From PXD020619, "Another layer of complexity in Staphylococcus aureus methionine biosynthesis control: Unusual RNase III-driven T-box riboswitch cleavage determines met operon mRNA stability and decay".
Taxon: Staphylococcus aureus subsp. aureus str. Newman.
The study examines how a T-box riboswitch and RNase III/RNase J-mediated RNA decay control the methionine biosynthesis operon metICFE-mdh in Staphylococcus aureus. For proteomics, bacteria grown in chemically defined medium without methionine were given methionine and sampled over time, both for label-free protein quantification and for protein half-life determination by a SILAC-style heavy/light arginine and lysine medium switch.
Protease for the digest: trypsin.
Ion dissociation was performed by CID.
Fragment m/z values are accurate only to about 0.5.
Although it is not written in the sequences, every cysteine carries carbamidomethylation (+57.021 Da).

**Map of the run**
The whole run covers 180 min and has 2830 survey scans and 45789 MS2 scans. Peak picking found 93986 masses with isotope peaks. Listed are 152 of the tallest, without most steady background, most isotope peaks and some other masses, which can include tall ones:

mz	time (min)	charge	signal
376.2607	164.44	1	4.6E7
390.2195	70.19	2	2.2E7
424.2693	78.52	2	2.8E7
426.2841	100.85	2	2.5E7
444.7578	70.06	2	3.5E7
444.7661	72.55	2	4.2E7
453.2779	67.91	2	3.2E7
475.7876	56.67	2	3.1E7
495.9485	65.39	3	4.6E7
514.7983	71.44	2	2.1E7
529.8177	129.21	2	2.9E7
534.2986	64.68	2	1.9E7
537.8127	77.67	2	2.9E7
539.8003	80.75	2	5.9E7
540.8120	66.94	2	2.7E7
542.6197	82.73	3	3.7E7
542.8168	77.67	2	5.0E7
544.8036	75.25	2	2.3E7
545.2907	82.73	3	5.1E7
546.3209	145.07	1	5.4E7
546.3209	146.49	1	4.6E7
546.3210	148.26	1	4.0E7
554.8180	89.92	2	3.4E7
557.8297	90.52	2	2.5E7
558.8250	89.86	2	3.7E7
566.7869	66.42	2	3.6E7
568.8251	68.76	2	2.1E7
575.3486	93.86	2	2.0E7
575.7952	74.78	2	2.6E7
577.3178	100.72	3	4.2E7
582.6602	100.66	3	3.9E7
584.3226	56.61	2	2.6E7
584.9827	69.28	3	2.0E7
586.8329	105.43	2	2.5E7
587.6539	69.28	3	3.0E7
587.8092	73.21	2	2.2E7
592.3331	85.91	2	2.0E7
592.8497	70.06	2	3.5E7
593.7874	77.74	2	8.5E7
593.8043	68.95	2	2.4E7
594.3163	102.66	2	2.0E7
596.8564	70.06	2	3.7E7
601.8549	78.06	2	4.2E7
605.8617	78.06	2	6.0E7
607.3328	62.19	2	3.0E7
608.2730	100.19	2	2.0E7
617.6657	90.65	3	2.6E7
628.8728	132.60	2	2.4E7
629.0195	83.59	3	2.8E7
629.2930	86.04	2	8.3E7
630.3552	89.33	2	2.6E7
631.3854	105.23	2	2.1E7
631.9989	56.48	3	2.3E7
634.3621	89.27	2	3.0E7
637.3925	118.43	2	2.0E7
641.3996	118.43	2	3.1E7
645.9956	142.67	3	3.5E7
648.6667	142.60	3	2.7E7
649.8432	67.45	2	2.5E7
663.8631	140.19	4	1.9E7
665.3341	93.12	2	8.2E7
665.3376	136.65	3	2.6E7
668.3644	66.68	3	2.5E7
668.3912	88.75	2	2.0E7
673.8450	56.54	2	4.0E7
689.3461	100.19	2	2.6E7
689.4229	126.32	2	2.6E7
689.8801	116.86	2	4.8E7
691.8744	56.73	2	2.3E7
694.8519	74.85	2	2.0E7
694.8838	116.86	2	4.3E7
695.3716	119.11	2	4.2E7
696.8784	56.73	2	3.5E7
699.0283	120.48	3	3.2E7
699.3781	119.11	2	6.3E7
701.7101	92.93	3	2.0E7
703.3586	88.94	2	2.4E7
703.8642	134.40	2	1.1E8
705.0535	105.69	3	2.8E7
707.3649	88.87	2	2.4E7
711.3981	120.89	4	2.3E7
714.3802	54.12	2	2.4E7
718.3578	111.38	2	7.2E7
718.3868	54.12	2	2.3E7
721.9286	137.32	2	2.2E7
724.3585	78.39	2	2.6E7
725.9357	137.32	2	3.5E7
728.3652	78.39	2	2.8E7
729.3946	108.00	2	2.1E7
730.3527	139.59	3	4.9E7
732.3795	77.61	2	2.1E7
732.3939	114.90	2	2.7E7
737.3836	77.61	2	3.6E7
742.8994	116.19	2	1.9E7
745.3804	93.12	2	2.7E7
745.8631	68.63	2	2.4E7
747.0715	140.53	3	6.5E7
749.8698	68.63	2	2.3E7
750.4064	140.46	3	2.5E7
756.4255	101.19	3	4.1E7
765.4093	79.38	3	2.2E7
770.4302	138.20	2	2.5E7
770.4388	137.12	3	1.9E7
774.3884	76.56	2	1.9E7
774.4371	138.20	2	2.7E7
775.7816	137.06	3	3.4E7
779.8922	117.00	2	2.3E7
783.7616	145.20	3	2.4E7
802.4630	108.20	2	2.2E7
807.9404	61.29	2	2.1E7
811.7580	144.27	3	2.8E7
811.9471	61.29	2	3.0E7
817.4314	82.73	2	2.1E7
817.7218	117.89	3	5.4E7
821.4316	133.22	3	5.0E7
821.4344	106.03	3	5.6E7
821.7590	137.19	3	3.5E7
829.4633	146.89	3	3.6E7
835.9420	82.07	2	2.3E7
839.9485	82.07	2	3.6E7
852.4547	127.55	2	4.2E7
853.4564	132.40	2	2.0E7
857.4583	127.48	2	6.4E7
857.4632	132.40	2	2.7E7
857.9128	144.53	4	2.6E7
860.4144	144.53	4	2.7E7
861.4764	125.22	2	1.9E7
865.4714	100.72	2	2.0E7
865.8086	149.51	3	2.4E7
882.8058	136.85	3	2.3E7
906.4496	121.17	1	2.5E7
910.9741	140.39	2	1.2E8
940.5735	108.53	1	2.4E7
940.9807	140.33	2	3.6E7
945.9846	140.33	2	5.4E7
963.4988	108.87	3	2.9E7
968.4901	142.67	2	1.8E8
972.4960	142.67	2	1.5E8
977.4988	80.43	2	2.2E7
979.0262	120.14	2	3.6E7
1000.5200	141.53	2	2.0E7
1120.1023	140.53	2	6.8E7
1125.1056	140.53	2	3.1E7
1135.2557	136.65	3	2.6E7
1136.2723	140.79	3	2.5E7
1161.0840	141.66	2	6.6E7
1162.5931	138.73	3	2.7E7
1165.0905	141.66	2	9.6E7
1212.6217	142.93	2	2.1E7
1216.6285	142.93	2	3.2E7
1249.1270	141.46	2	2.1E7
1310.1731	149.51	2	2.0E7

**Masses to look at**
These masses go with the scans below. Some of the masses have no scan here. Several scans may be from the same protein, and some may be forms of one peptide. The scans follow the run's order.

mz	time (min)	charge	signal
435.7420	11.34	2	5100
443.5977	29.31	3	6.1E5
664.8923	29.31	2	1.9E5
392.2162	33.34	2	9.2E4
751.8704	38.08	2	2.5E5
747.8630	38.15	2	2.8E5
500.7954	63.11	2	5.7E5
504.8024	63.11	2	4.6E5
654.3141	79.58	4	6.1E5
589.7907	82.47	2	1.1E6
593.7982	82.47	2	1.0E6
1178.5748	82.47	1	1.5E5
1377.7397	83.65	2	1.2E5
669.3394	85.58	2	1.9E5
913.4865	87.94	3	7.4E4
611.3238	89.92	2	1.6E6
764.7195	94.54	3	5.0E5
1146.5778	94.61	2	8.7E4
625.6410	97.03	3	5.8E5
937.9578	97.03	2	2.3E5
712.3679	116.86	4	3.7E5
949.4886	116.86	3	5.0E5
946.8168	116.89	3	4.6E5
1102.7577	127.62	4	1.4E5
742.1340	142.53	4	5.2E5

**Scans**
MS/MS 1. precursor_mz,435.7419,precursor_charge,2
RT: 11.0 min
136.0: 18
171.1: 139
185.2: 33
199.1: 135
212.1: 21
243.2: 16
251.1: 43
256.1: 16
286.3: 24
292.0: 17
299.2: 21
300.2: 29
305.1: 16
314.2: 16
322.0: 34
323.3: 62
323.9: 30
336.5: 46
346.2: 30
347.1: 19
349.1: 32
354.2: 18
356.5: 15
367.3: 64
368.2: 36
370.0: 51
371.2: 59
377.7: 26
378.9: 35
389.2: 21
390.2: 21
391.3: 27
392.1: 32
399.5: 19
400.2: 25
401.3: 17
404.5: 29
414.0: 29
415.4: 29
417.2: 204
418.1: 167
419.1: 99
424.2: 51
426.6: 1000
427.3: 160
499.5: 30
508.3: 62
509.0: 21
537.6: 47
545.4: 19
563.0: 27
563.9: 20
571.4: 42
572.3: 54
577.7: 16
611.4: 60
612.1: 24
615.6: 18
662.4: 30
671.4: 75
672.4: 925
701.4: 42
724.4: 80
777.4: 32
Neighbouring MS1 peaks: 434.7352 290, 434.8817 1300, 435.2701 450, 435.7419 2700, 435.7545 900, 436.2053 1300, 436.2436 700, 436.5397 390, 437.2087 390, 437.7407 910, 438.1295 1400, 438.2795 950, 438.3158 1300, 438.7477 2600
Plausible peptides:
  VVTNSNTK(+8) [0.85]
Ion assignments:
171.1	a2
199.1	b2
300.2	b3
426.6	p-H2O^2
571.4	y5
672.4	y6

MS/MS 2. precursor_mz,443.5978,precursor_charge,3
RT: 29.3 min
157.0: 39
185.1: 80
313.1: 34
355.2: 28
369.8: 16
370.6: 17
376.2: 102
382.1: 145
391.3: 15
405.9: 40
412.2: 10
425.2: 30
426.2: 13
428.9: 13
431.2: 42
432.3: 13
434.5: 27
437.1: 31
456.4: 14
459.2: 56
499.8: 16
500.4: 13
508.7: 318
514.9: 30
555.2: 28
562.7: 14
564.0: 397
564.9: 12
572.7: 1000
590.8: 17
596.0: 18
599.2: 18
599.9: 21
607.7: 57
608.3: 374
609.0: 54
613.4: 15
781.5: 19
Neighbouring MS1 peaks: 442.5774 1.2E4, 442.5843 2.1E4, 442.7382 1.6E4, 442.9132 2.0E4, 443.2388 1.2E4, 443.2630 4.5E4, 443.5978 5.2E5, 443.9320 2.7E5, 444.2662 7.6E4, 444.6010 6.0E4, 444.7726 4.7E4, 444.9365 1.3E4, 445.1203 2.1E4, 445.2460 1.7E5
Plausible peptides:
  IAQVK(+8)PNNTGIR(+10) [0.99]
Ion assignments:
185.1	y1 or b2
313.1	b3
355.2	y3
376.2	y10-H2O^3
382.1	y7-H2O^2 or y10^3
405.9	y11^3
459.2	y8^2
508.7	y9^2
564.0	b11-H2O^2 or y10-H2O^2
572.7	y10^2 or b11^2
608.3	y11^2

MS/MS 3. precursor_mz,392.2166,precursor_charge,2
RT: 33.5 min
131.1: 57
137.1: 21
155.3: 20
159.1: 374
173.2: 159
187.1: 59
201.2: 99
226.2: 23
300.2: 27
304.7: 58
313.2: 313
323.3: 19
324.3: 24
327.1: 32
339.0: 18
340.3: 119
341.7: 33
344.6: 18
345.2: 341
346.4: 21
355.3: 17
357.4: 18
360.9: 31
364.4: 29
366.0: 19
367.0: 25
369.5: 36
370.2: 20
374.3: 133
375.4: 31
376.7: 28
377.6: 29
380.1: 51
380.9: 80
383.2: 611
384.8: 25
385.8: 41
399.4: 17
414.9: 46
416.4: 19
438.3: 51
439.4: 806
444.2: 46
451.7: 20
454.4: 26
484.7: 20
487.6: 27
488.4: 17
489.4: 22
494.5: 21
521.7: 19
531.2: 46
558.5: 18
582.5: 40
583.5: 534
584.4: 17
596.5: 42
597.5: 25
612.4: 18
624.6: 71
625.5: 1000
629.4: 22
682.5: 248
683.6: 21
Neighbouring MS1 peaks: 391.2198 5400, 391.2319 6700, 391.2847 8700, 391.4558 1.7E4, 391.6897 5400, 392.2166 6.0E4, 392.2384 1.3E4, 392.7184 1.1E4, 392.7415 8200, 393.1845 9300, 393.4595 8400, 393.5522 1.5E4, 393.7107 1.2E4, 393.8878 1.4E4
Plausible peptides:
  TGWVNAK(+8) [0.99]
Ion assignments:
131.1	a2
226.2	y2
313.2	y5^2
340.3	y3
345.2	b3
383.2	p-H2O^2
439.4	y4
444.2	b4
625.5	y5
629.4	b6
682.5	y6
683.6	y6 isotope

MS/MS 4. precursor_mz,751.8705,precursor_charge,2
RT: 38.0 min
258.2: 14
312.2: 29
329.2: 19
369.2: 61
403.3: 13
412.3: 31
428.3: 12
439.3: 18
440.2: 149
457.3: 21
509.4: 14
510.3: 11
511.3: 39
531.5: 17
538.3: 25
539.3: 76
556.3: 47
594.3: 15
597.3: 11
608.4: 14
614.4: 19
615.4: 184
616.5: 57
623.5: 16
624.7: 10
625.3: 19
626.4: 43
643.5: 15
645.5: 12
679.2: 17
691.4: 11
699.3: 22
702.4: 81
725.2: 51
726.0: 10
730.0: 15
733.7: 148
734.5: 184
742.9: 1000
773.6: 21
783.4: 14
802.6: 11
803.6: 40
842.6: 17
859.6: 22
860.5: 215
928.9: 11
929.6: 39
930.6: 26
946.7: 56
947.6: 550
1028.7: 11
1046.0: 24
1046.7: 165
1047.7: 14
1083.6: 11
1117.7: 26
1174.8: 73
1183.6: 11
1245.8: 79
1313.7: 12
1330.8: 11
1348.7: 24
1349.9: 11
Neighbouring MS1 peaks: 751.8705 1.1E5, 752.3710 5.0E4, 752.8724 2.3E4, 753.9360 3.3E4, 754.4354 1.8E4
Plausible peptides:
  QEAGAVSGTGNQTFK(+8) [0.99]
Ion assignments:
312.2	b3-NH3
369.2	b4-NH3
440.2	b5-NH3
457.3	b5
538.3	b6-H2O
539.3	b6-NH3
556.3	b6
615.4	a7
626.4	b7-NH3
643.5	b7
645.5	y5
702.4	y6
742.9	p-H2O^2
803.6	y7
860.5	y8
929.6	y9-H2O
947.6	y9
1046.7	y10
1047.7	y10 isotope
1117.7	y11
1174.8	y12
1245.8	y13
1348.7	b14
1349.9	b14 isotope

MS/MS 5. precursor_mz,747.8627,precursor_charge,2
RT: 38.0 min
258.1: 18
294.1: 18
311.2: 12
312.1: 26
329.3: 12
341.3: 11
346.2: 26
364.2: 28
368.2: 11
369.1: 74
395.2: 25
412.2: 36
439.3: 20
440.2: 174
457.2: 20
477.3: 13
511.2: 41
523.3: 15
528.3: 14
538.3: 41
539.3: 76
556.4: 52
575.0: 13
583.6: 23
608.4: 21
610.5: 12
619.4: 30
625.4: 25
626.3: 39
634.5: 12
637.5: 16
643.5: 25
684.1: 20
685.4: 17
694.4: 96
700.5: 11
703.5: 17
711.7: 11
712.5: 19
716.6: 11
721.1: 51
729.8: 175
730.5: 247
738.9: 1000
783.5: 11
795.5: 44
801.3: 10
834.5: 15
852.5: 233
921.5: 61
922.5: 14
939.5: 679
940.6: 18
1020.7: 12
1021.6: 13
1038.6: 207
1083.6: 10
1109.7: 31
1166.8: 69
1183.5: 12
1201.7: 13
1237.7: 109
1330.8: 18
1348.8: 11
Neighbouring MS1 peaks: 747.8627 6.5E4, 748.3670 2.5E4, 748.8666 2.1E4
Relative to scan 4, the neutral mass is about 8.02 Da lighter. Recurring here: that scan's b6 and b7. Shifted by that mass: that scan's y6 to 694.4, y7 to 795.5, y8 to 852.5, y9 to 939.5, y10 to 1038.6.
Plausible peptides:
  QEAGAVSGTGNQTFK [0.99]
Ion assignments:
312.1	b3-NH3
369.1	b4-NH3
395.2	y3
440.2	b5-NH3
538.3	b6-H2O
539.3	b6-NH3
556.4	b6
625.4	b7-H2O
626.3	b7-NH3
643.5	b7
694.4	y6
738.9	p-H2O^2
795.5	y7
852.5	y8
921.5	y9-H2O
939.5	y9
940.6	y9 isotope
1038.6	y10
1109.7	y11
1166.8	y12
1201.7	b13
1237.7	y13

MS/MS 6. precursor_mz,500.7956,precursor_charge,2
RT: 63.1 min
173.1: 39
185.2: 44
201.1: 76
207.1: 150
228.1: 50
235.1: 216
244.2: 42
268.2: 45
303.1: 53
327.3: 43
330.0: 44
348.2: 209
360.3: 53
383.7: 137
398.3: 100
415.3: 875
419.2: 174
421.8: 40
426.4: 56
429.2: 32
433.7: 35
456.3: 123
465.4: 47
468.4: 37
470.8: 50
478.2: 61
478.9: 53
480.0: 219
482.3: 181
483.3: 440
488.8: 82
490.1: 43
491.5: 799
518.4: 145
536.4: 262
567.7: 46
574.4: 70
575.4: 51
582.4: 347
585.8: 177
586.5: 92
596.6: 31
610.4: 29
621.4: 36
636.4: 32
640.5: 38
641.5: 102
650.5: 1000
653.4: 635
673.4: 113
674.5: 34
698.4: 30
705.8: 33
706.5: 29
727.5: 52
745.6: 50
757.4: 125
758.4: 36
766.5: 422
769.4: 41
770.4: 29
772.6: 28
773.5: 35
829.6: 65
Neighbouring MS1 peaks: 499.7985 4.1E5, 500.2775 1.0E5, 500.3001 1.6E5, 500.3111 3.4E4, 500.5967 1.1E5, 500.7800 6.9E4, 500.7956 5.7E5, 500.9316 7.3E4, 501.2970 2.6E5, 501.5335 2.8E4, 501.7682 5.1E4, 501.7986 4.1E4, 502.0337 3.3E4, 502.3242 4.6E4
Plausible peptides:
  AYLAVPAAPK [0.99]
Ion assignments:
207.1	a2
235.1	b2
244.2	y2
348.2	b3
383.7	y8^2
419.2	b4
483.3	y5
491.5	p-H2O^2
518.4	b5
582.4	y6
636.4	y7-NH3
653.4	y7
757.4	b8
758.4	b8 isotope
766.5	y8

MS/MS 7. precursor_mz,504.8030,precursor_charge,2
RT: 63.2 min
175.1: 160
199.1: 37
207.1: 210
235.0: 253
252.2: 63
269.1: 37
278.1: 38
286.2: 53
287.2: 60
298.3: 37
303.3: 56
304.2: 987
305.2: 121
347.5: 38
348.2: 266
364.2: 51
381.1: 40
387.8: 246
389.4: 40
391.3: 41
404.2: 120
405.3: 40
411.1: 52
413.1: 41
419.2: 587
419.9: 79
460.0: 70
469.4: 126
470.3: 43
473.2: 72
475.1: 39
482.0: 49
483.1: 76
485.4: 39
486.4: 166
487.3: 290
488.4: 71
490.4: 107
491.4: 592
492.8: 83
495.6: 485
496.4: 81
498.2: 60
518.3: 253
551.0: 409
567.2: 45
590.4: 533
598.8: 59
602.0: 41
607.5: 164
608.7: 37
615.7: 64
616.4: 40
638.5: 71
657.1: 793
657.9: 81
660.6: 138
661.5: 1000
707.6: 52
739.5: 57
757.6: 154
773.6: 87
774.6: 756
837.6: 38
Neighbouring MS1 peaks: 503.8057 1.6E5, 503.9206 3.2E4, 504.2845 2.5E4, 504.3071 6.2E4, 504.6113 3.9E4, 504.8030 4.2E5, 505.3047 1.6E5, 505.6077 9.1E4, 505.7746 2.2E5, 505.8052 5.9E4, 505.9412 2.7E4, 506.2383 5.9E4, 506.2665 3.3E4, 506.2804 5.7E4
Relative to scan 6, the neutral mass is about 8.01 Da heavier. Shared peaks include scan 6's b2, b3, b4 and b5. Shifted by that mass: scan 6's y2 to 252.2, y5 to 491.4, y6 to 590.4, y7 to 661.5, y8 to 774.6.
Plausible peptides:
  AYLAVPAAPK(+8) [0.99]
Ion assignments:
207.1	a2
235.0	b2
252.2	y2
348.2	b3
387.8	y8^2
391.3	a4
419.2	b4
469.4	y9^2
491.4	y5
495.6	p-H2O^2
518.3	b5
590.4	y6
661.5	y7
739.5	b8-H2O
757.6	b8 or y8-NH3
774.6	y8

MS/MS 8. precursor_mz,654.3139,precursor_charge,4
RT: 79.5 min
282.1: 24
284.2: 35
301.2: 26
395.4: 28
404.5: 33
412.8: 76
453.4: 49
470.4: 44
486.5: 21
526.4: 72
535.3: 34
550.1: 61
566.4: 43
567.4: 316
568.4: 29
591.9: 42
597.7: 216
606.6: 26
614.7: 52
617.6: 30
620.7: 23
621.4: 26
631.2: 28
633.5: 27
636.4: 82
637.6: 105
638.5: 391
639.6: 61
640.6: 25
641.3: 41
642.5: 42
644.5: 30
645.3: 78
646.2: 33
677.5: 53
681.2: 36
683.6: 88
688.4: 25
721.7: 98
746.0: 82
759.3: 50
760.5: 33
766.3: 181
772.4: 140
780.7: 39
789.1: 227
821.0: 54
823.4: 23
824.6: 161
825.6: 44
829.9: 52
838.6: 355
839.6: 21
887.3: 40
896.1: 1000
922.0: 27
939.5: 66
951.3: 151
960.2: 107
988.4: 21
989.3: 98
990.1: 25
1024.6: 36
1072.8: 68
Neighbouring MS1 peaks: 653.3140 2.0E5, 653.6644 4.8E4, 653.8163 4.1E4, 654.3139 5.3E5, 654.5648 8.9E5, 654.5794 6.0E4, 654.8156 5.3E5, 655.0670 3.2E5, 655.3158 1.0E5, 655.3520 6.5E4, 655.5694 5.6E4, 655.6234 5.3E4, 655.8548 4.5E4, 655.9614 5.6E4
Plausible peptides:
  WNPAHPGTHQYATDVDWANINAK(+8) [0.99]
Ion assignments:
301.2	b2
453.4	y4
567.4	y5
568.4	y5 isotope
597.7	b16^3
636.4	b11-H2O^2
638.5	y6
639.6	y6 isotope
645.3	b11^2
683.6	b18^3
721.7	b19^3
766.3	y21-H2O^3
772.4	y21^3
789.1	b14^2
824.6	y7
825.6	y7 isotope
838.6	b15^2
896.1	b16^2
939.5	y8
989.3	b17^2
1024.6	b18^2

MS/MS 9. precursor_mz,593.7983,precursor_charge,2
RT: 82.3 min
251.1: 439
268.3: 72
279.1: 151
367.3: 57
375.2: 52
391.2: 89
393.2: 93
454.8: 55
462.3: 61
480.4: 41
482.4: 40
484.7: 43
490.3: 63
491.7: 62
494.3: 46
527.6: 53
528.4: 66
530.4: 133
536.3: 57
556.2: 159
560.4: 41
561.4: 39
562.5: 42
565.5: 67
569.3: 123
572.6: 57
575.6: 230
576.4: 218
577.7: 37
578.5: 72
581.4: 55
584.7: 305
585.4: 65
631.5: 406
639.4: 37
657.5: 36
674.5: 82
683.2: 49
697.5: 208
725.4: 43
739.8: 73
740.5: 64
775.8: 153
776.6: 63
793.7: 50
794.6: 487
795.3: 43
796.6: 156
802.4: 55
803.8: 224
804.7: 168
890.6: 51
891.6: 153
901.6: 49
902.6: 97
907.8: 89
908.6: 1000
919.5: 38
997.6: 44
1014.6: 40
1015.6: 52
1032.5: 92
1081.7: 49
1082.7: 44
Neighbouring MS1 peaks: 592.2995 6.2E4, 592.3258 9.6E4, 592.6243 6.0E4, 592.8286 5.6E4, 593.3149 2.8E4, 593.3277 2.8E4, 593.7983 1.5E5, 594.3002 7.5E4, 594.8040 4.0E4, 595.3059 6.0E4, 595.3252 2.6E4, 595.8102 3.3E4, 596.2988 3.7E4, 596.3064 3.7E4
Plausible peptides:
  DYNYTYVIK(+8) [0.99]
Ion assignments:
251.1	a2
268.3	y2
279.1	b2
367.3	y3
375.2	b3-H2O
393.2	b3
454.8	y7^2
530.4	y4
536.3	y8^2
556.2	b4
584.7	p-H2O^2
631.5	y5
794.6	y6
802.4	b6-H2O
890.6	y7-H2O
891.6	y7-NH3
908.6	y7
919.5	b7
1014.6	b8-H2O
1015.6	b8-NH3
1032.5	b8

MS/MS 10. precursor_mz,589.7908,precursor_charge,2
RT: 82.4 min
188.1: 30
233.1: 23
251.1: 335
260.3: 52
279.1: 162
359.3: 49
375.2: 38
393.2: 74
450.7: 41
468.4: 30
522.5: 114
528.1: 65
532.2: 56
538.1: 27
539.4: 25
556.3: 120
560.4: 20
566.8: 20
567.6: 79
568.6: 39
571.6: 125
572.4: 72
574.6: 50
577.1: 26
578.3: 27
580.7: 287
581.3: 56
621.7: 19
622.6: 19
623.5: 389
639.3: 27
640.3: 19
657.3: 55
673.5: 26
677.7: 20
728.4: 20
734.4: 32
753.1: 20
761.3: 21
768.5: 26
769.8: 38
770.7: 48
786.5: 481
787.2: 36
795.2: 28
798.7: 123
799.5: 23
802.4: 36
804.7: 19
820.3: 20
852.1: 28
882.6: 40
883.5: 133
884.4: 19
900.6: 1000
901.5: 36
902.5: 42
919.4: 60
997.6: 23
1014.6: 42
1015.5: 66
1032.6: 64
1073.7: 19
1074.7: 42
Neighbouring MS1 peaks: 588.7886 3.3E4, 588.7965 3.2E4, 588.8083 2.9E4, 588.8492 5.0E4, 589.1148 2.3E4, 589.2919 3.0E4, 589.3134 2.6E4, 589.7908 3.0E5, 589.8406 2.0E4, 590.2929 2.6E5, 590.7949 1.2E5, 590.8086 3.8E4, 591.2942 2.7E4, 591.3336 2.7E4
Relative to scan 9, this peptide measures about 8.02 Da lighter. Shared peaks include that scan's b2, b3, b4, b7 and b8. Shifted by that mass: that scan's y2 to 260.3, y3 to 359.3, y4 to 522.5, y5 to 623.5, y6 to 786.5.
Plausible peptides:
  DYNYTYVIK [0.99]
Ion assignments:
251.1	a2
260.3	y2
279.1	b2
359.3	y3
375.2	b3-H2O
393.2	b3
522.5	y4
556.3	b4
580.7	p-H2O^2
623.5	y5
639.3	b5-H2O
657.3	b5
768.5	y6-H2O
786.5	y6
802.4	b6-H2O
820.3	b6
882.6	y7-H2O
883.5	y7-NH3
884.4	y7-NH3 isotope
900.6	y7
902.5	b7-NH3
919.4	b7
1014.6	b8-H2O
1015.5	b8-NH3
1032.6	b8

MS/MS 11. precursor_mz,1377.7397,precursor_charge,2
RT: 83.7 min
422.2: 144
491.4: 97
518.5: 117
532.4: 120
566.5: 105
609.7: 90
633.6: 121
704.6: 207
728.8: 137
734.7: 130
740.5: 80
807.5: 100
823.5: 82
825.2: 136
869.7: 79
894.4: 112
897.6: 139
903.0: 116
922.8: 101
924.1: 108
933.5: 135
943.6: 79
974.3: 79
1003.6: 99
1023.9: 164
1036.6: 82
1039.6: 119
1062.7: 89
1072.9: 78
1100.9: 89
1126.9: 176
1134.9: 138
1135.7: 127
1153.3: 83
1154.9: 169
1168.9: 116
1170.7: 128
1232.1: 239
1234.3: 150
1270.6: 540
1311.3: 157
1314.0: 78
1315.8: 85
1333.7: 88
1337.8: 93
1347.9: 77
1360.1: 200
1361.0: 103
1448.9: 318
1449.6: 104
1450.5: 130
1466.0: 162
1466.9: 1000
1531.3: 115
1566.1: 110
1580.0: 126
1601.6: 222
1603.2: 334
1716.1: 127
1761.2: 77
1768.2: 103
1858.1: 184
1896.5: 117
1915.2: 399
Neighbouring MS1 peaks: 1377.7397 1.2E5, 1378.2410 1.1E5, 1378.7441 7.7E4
Plausible peptides:
  LTVAANNGVAQIK(+8)PTNSGLYTTVYDK(+8) [0.90]
Ion assignments:
532.4	y4
633.6	y5
734.7	y6
823.5	b9-NH3
897.6	y7
922.8	y16^2
1039.6	b11
1134.9	b12-H2O
1154.9	y10
1270.6	y24^2
1448.9	y13-H2O
1466.9	y13
1603.2	y14
1716.1	y15
1858.1	b19
1915.2	y17

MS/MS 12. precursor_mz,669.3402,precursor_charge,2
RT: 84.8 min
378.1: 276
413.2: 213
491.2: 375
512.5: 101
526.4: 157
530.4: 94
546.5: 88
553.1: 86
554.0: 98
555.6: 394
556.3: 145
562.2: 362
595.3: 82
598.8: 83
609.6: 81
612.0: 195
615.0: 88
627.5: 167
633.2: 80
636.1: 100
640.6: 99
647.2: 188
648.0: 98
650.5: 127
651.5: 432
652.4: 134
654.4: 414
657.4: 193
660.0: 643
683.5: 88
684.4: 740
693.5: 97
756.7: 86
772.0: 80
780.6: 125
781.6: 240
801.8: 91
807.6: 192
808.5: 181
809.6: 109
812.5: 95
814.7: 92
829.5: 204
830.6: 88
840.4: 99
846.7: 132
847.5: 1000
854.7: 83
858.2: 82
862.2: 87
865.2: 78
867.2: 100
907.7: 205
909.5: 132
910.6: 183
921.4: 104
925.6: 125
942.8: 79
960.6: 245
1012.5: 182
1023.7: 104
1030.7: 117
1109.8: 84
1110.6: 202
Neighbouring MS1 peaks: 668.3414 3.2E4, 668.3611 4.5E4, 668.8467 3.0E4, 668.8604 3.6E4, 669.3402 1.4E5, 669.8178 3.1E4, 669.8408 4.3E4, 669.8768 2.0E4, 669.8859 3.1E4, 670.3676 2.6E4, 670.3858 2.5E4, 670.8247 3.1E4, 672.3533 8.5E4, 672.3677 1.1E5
Plausible peptides:
  DVYLYGTINNR(+10) [0.99]
Ion assignments:
378.1	b3
413.2	y3
491.2	b4
526.4	y4
562.2	y9^2
612.0	y10^2
627.5	y5
654.4	b5
660.0	p-H2O^2
684.4	y6
812.5	b7
829.5	y7-H2O
830.6	y7-H2O isotope
847.5	y7
925.6	b8
960.6	y8

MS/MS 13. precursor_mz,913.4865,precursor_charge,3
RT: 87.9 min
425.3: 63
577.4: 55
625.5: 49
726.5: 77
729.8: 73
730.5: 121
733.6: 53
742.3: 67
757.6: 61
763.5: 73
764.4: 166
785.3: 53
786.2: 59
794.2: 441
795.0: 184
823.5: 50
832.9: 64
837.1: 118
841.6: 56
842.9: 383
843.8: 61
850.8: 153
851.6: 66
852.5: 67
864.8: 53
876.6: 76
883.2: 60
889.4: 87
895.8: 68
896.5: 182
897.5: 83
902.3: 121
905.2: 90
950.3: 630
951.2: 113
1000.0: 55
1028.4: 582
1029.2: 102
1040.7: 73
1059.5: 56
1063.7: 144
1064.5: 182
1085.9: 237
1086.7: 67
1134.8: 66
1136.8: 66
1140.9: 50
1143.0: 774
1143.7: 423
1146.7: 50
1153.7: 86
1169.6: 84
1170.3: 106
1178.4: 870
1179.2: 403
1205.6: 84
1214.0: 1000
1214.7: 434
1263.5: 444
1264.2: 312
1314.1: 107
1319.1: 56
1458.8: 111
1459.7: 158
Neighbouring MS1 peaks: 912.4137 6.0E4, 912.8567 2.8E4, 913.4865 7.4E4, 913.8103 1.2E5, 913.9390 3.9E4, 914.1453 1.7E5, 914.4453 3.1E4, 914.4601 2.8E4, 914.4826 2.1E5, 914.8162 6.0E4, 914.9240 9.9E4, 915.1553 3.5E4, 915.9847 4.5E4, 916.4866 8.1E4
Plausible peptides:
  LTVAANNGVAQIKPTNSGLYTTVYDK [0.90]
Ion assignments:
425.3	y3
625.5	y5
726.5	y6
729.8	y13^2
794.2	y14^2
823.5	b9-NH3
841.6	y15-H2O^2
850.8	y15^2
889.4	y7
950.3	y17^2
1028.4	y19^2
1059.5	y9
1146.7	y10
1458.8	y13

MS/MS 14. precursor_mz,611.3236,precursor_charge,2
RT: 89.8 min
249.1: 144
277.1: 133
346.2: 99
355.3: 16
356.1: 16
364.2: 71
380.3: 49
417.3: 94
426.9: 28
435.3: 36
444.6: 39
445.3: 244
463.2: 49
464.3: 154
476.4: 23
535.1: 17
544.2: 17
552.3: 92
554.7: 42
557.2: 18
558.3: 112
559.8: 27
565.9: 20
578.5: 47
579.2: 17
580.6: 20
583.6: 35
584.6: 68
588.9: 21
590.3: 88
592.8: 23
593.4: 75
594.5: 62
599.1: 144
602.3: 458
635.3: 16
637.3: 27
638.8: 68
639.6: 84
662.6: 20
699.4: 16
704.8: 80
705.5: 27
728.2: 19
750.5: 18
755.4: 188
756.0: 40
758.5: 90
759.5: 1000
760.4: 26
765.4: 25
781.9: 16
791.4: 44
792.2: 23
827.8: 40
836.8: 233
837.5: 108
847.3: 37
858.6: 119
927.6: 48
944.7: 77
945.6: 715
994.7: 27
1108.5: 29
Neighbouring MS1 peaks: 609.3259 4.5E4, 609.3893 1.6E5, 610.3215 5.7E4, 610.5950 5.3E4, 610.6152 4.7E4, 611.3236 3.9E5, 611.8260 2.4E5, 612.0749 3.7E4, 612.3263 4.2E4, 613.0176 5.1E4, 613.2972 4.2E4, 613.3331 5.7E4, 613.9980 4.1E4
Plausible peptides:
  LYSVPWGTYK(+8) [0.99]
Ion assignments:
249.1	a2
277.1	b2
346.2	b3-H2O
364.2	b3
380.3	y6^2
435.3	a4
445.3	b4-H2O
463.2	b4
464.3	y8-H2O^2
476.4	y4
602.3	p-H2O^2
759.5	y6
760.4	y6 isotope
858.6	y7
927.6	y8-H2O
945.6	y8

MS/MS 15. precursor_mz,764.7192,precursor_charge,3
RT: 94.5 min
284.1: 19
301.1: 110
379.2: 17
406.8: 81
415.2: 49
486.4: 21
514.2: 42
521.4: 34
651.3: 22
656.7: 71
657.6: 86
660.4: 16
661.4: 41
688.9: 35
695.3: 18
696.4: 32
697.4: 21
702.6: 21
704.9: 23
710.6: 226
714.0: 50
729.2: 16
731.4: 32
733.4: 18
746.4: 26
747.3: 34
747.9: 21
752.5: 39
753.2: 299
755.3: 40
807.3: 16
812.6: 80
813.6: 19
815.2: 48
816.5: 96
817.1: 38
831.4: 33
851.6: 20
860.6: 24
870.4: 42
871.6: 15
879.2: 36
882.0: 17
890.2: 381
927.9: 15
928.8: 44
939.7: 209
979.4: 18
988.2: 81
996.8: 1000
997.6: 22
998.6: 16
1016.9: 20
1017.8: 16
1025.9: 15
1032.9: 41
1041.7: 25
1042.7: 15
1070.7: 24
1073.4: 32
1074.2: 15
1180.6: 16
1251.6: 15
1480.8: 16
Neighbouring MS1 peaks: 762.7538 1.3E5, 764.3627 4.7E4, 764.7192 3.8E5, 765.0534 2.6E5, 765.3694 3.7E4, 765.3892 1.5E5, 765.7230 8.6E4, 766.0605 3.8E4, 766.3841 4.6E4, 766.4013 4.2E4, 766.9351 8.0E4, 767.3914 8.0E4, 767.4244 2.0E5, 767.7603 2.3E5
Plausible peptides:
  YHNVFGIAAYDNDPLREGIK [0.99]
Ion assignments:
301.1	b2
406.8	y7^2
415.2	b3
514.2	b4
521.4	y9^2
651.3	y11-H2O^2
661.4	b5
710.6	y19^3
731.4	y13^2
812.6	y7
813.6	y7 isotope
816.5	y15^2
831.4	b7
890.2	y16^2
939.7	y17^2
996.8	y18^2
1073.4	b19^2
1251.6	b11

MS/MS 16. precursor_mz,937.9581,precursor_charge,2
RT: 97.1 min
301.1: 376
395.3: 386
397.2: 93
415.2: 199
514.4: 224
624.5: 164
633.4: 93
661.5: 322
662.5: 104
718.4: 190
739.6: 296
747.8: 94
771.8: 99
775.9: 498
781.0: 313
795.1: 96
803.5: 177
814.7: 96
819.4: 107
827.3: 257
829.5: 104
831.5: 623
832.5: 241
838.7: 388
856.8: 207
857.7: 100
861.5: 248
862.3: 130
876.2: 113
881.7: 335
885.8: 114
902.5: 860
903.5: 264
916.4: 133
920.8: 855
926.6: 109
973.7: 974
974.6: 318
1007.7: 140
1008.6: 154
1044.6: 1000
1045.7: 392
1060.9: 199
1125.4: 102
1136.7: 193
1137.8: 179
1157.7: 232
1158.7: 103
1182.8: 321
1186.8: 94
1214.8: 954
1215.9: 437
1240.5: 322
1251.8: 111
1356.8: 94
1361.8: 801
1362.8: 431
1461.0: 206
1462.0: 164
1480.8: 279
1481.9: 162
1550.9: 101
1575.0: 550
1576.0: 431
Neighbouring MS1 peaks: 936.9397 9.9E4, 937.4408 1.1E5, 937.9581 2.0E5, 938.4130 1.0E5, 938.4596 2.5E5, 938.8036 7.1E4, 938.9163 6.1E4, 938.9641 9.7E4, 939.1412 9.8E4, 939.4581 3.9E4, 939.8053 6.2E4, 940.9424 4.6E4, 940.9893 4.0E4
Relative to scan 15, this peptide measures about 417.23 Da lighter. Shared peaks include that scan's b2, b3, b4, b5, b7 and b11. Shifted by that mass: that scan's y7 to 395.3 (y3 here).
Plausible peptides:
  YHNVFGIAAYDNDPLR(+10) [0.99]
Ion assignments:
301.1	b2
395.3	y3
397.2	b3-H2O
415.2	b3
514.4	b4
624.5	y5
633.4	a5
661.5	b5
662.5	b5 isotope
718.4	b6
739.6	y6
803.5	a7
814.7	b7-NH3
831.5	b7
832.5	b7 isotope
856.8	y15^2
902.5	y7
903.5	y7 isotope
973.7	y8 or b9
1044.6	y9
1045.7	y9 isotope
1136.7	b10
1157.7	y10
1158.7	y10 isotope
1214.8	y11
1215.9	y11 isotope
1251.8	b11
1361.8	y12
1362.8	y12 isotope
1461.0	y13
1462.0	y13 isotope
1480.8	b13
1481.9	b13 isotope
1575.0	y14
1576.0	y14 isotope

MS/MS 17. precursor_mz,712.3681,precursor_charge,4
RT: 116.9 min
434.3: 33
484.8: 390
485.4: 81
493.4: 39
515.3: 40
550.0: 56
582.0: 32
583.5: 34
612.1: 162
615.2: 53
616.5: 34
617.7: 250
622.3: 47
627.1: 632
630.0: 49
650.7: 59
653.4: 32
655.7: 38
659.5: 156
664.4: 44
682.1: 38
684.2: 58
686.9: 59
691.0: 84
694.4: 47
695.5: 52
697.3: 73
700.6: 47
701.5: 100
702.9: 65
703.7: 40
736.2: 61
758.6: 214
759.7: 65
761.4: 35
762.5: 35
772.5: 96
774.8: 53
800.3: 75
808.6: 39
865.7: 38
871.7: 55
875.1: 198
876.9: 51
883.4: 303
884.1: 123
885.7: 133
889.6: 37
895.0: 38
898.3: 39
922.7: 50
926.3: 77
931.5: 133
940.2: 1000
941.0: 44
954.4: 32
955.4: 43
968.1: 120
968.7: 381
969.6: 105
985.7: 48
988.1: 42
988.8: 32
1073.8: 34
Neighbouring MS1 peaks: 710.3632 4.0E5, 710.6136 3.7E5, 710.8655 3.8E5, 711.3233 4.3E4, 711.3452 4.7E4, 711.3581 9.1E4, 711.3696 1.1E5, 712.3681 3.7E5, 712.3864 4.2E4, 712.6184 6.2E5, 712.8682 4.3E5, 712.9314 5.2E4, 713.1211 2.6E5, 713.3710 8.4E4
Plausible peptides:
  AHGNETYVLLNNTSHNIPLGWFNVK(+8) [0.90]
Ion assignments:
627.1	b17^3
659.5	y17^3 or b18^3
701.5	y5
758.6	y6
759.7	y6 isotope
871.7	y7
883.4	b16^2
940.2	b17^2
968.7	y8
969.6	y8 isotope
985.7	b9

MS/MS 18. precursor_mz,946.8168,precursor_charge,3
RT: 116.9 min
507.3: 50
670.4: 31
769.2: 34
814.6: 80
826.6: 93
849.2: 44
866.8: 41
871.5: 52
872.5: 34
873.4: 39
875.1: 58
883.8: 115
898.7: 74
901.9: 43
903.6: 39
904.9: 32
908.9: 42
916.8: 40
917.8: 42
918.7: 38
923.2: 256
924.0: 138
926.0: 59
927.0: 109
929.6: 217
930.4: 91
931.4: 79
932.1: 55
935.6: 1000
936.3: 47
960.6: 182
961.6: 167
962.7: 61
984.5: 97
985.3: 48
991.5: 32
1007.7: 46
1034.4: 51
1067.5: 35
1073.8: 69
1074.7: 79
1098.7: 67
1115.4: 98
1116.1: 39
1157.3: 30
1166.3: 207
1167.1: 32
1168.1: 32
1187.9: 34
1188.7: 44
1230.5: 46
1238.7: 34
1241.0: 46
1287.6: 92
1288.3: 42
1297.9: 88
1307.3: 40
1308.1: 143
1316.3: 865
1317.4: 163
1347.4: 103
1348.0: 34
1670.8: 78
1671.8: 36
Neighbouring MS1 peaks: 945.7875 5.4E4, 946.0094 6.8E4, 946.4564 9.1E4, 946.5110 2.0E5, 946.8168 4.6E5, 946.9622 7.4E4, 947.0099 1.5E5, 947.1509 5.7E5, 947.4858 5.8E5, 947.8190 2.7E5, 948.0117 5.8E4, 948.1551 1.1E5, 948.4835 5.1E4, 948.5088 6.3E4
Plausible peptides:
  AHGNETYVLLNNTSHNIPLGWFNVK [0.90]
Ion assignments:
507.3	y4
826.6	b15^2
883.8	b16^2
923.2	y24^3
960.6	y8
984.5	y17^2
1098.7	b10
1115.4	y19^2
1187.9	y10
1287.6	y22^2

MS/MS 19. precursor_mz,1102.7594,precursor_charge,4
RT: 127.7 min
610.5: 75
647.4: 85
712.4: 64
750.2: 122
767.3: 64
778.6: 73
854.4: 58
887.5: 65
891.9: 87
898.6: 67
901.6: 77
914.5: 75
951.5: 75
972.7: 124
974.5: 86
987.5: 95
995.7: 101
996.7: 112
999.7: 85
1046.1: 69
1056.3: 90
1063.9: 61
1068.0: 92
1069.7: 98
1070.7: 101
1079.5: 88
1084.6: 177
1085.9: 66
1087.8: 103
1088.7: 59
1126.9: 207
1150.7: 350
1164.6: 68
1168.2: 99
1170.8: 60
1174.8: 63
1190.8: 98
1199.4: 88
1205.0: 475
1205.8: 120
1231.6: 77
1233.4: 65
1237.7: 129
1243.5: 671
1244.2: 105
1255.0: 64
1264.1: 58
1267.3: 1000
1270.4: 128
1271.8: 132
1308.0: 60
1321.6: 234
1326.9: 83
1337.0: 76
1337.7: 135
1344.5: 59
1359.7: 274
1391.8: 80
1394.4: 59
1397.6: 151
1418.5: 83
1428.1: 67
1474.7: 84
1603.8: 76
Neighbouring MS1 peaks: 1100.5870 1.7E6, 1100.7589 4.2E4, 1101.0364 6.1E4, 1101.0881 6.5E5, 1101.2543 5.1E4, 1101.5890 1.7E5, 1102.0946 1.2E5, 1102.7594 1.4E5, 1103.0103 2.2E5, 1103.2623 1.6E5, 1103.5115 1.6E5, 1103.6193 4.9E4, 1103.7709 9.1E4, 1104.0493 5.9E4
Plausible peptides:
  SMNNYADYAATQLQYYGLK(+8)PDSAEYDGNGTVWTHYAVSK(+8) [0.90]
Ion assignments:
712.4	y6
999.7	y8
1069.7	y28^3
1126.9	y30^3
1150.7	y31^3
1205.0	y32^3
1243.5	y33^3
1267.3	y34^3
1321.6	y35^3
1337.7	y24^2
1359.7	y36^3
1397.6	y37^3
1603.8	y28^2

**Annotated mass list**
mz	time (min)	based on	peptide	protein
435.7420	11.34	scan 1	VVTNSNTK(+8)	atl
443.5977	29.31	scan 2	IAQVK(+8)PNNTGIR(+10)	atl
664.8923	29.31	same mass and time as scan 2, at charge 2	IAQVK(+8)PNNTGIR(+10)	atl
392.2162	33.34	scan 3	TGWVNAK(+8)	atl
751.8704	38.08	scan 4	QEAGAVSGTGNQTFK(+8)	atl
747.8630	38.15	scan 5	QEAGAVSGTGNQTFK	atl
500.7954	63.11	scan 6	AYLAVPAAPK	atl
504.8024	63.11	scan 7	AYLAVPAAPK(+8)	atl
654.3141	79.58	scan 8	WNPAHPGTHQYATDVDWANINAK(+8)	atl
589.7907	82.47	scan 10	DYNYTYVIK	atl
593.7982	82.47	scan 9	DYNYTYVIK(+8)	atl
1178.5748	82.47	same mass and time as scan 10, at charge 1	DYNYTYVIK	atl
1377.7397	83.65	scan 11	LTVAANNGVAQIK(+8)PTNSGLYTTVYDK(+8)	atl
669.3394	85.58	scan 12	DVYLYGTINNR(+10)	atl
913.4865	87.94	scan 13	LTVAANNGVAQIKPTNSGLYTTVYDK	atl
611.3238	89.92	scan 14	LYSVPWGTYK(+8)	atl
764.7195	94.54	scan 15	YHNVFGIAAYDNDPLREGIK	atl
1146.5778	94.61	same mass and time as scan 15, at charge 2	YHNVFGIAAYDNDPLREGIK	atl
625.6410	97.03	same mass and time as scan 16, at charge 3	YHNVFGIAAYDNDPLR(+10)	atl
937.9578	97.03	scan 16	YHNVFGIAAYDNDPLR(+10)	atl
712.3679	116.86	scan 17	AHGNETYVLLNNTSHNIPLGWFNVK(+8)	atl
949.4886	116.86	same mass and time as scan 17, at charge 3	AHGNETYVLLNNTSHNIPLGWFNVK(+8)	atl
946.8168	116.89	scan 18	AHGNETYVLLNNTSHNIPLGWFNVK	atl
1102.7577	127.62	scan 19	SMNNYADYAATQLQYYGLK(+8)PDSAEYDGNGTVWTHYAVSK(+8)	atl
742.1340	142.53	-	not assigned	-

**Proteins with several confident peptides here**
- Scans 1, 2, 3, 4, 5, 6, 7, 8, 9, 10, 11, 12, 13, 14, 15, 16, 17, 18 and 19: 14 peptides of Bifunctional autolysin (atl, P0C5Z8). These scans cover residues 336-374, 441-466, 703-727, 754-763, 790-801, 827-851, 911-928, 945-953, 1146-1173 and 1211-1233 of its 1255 residues.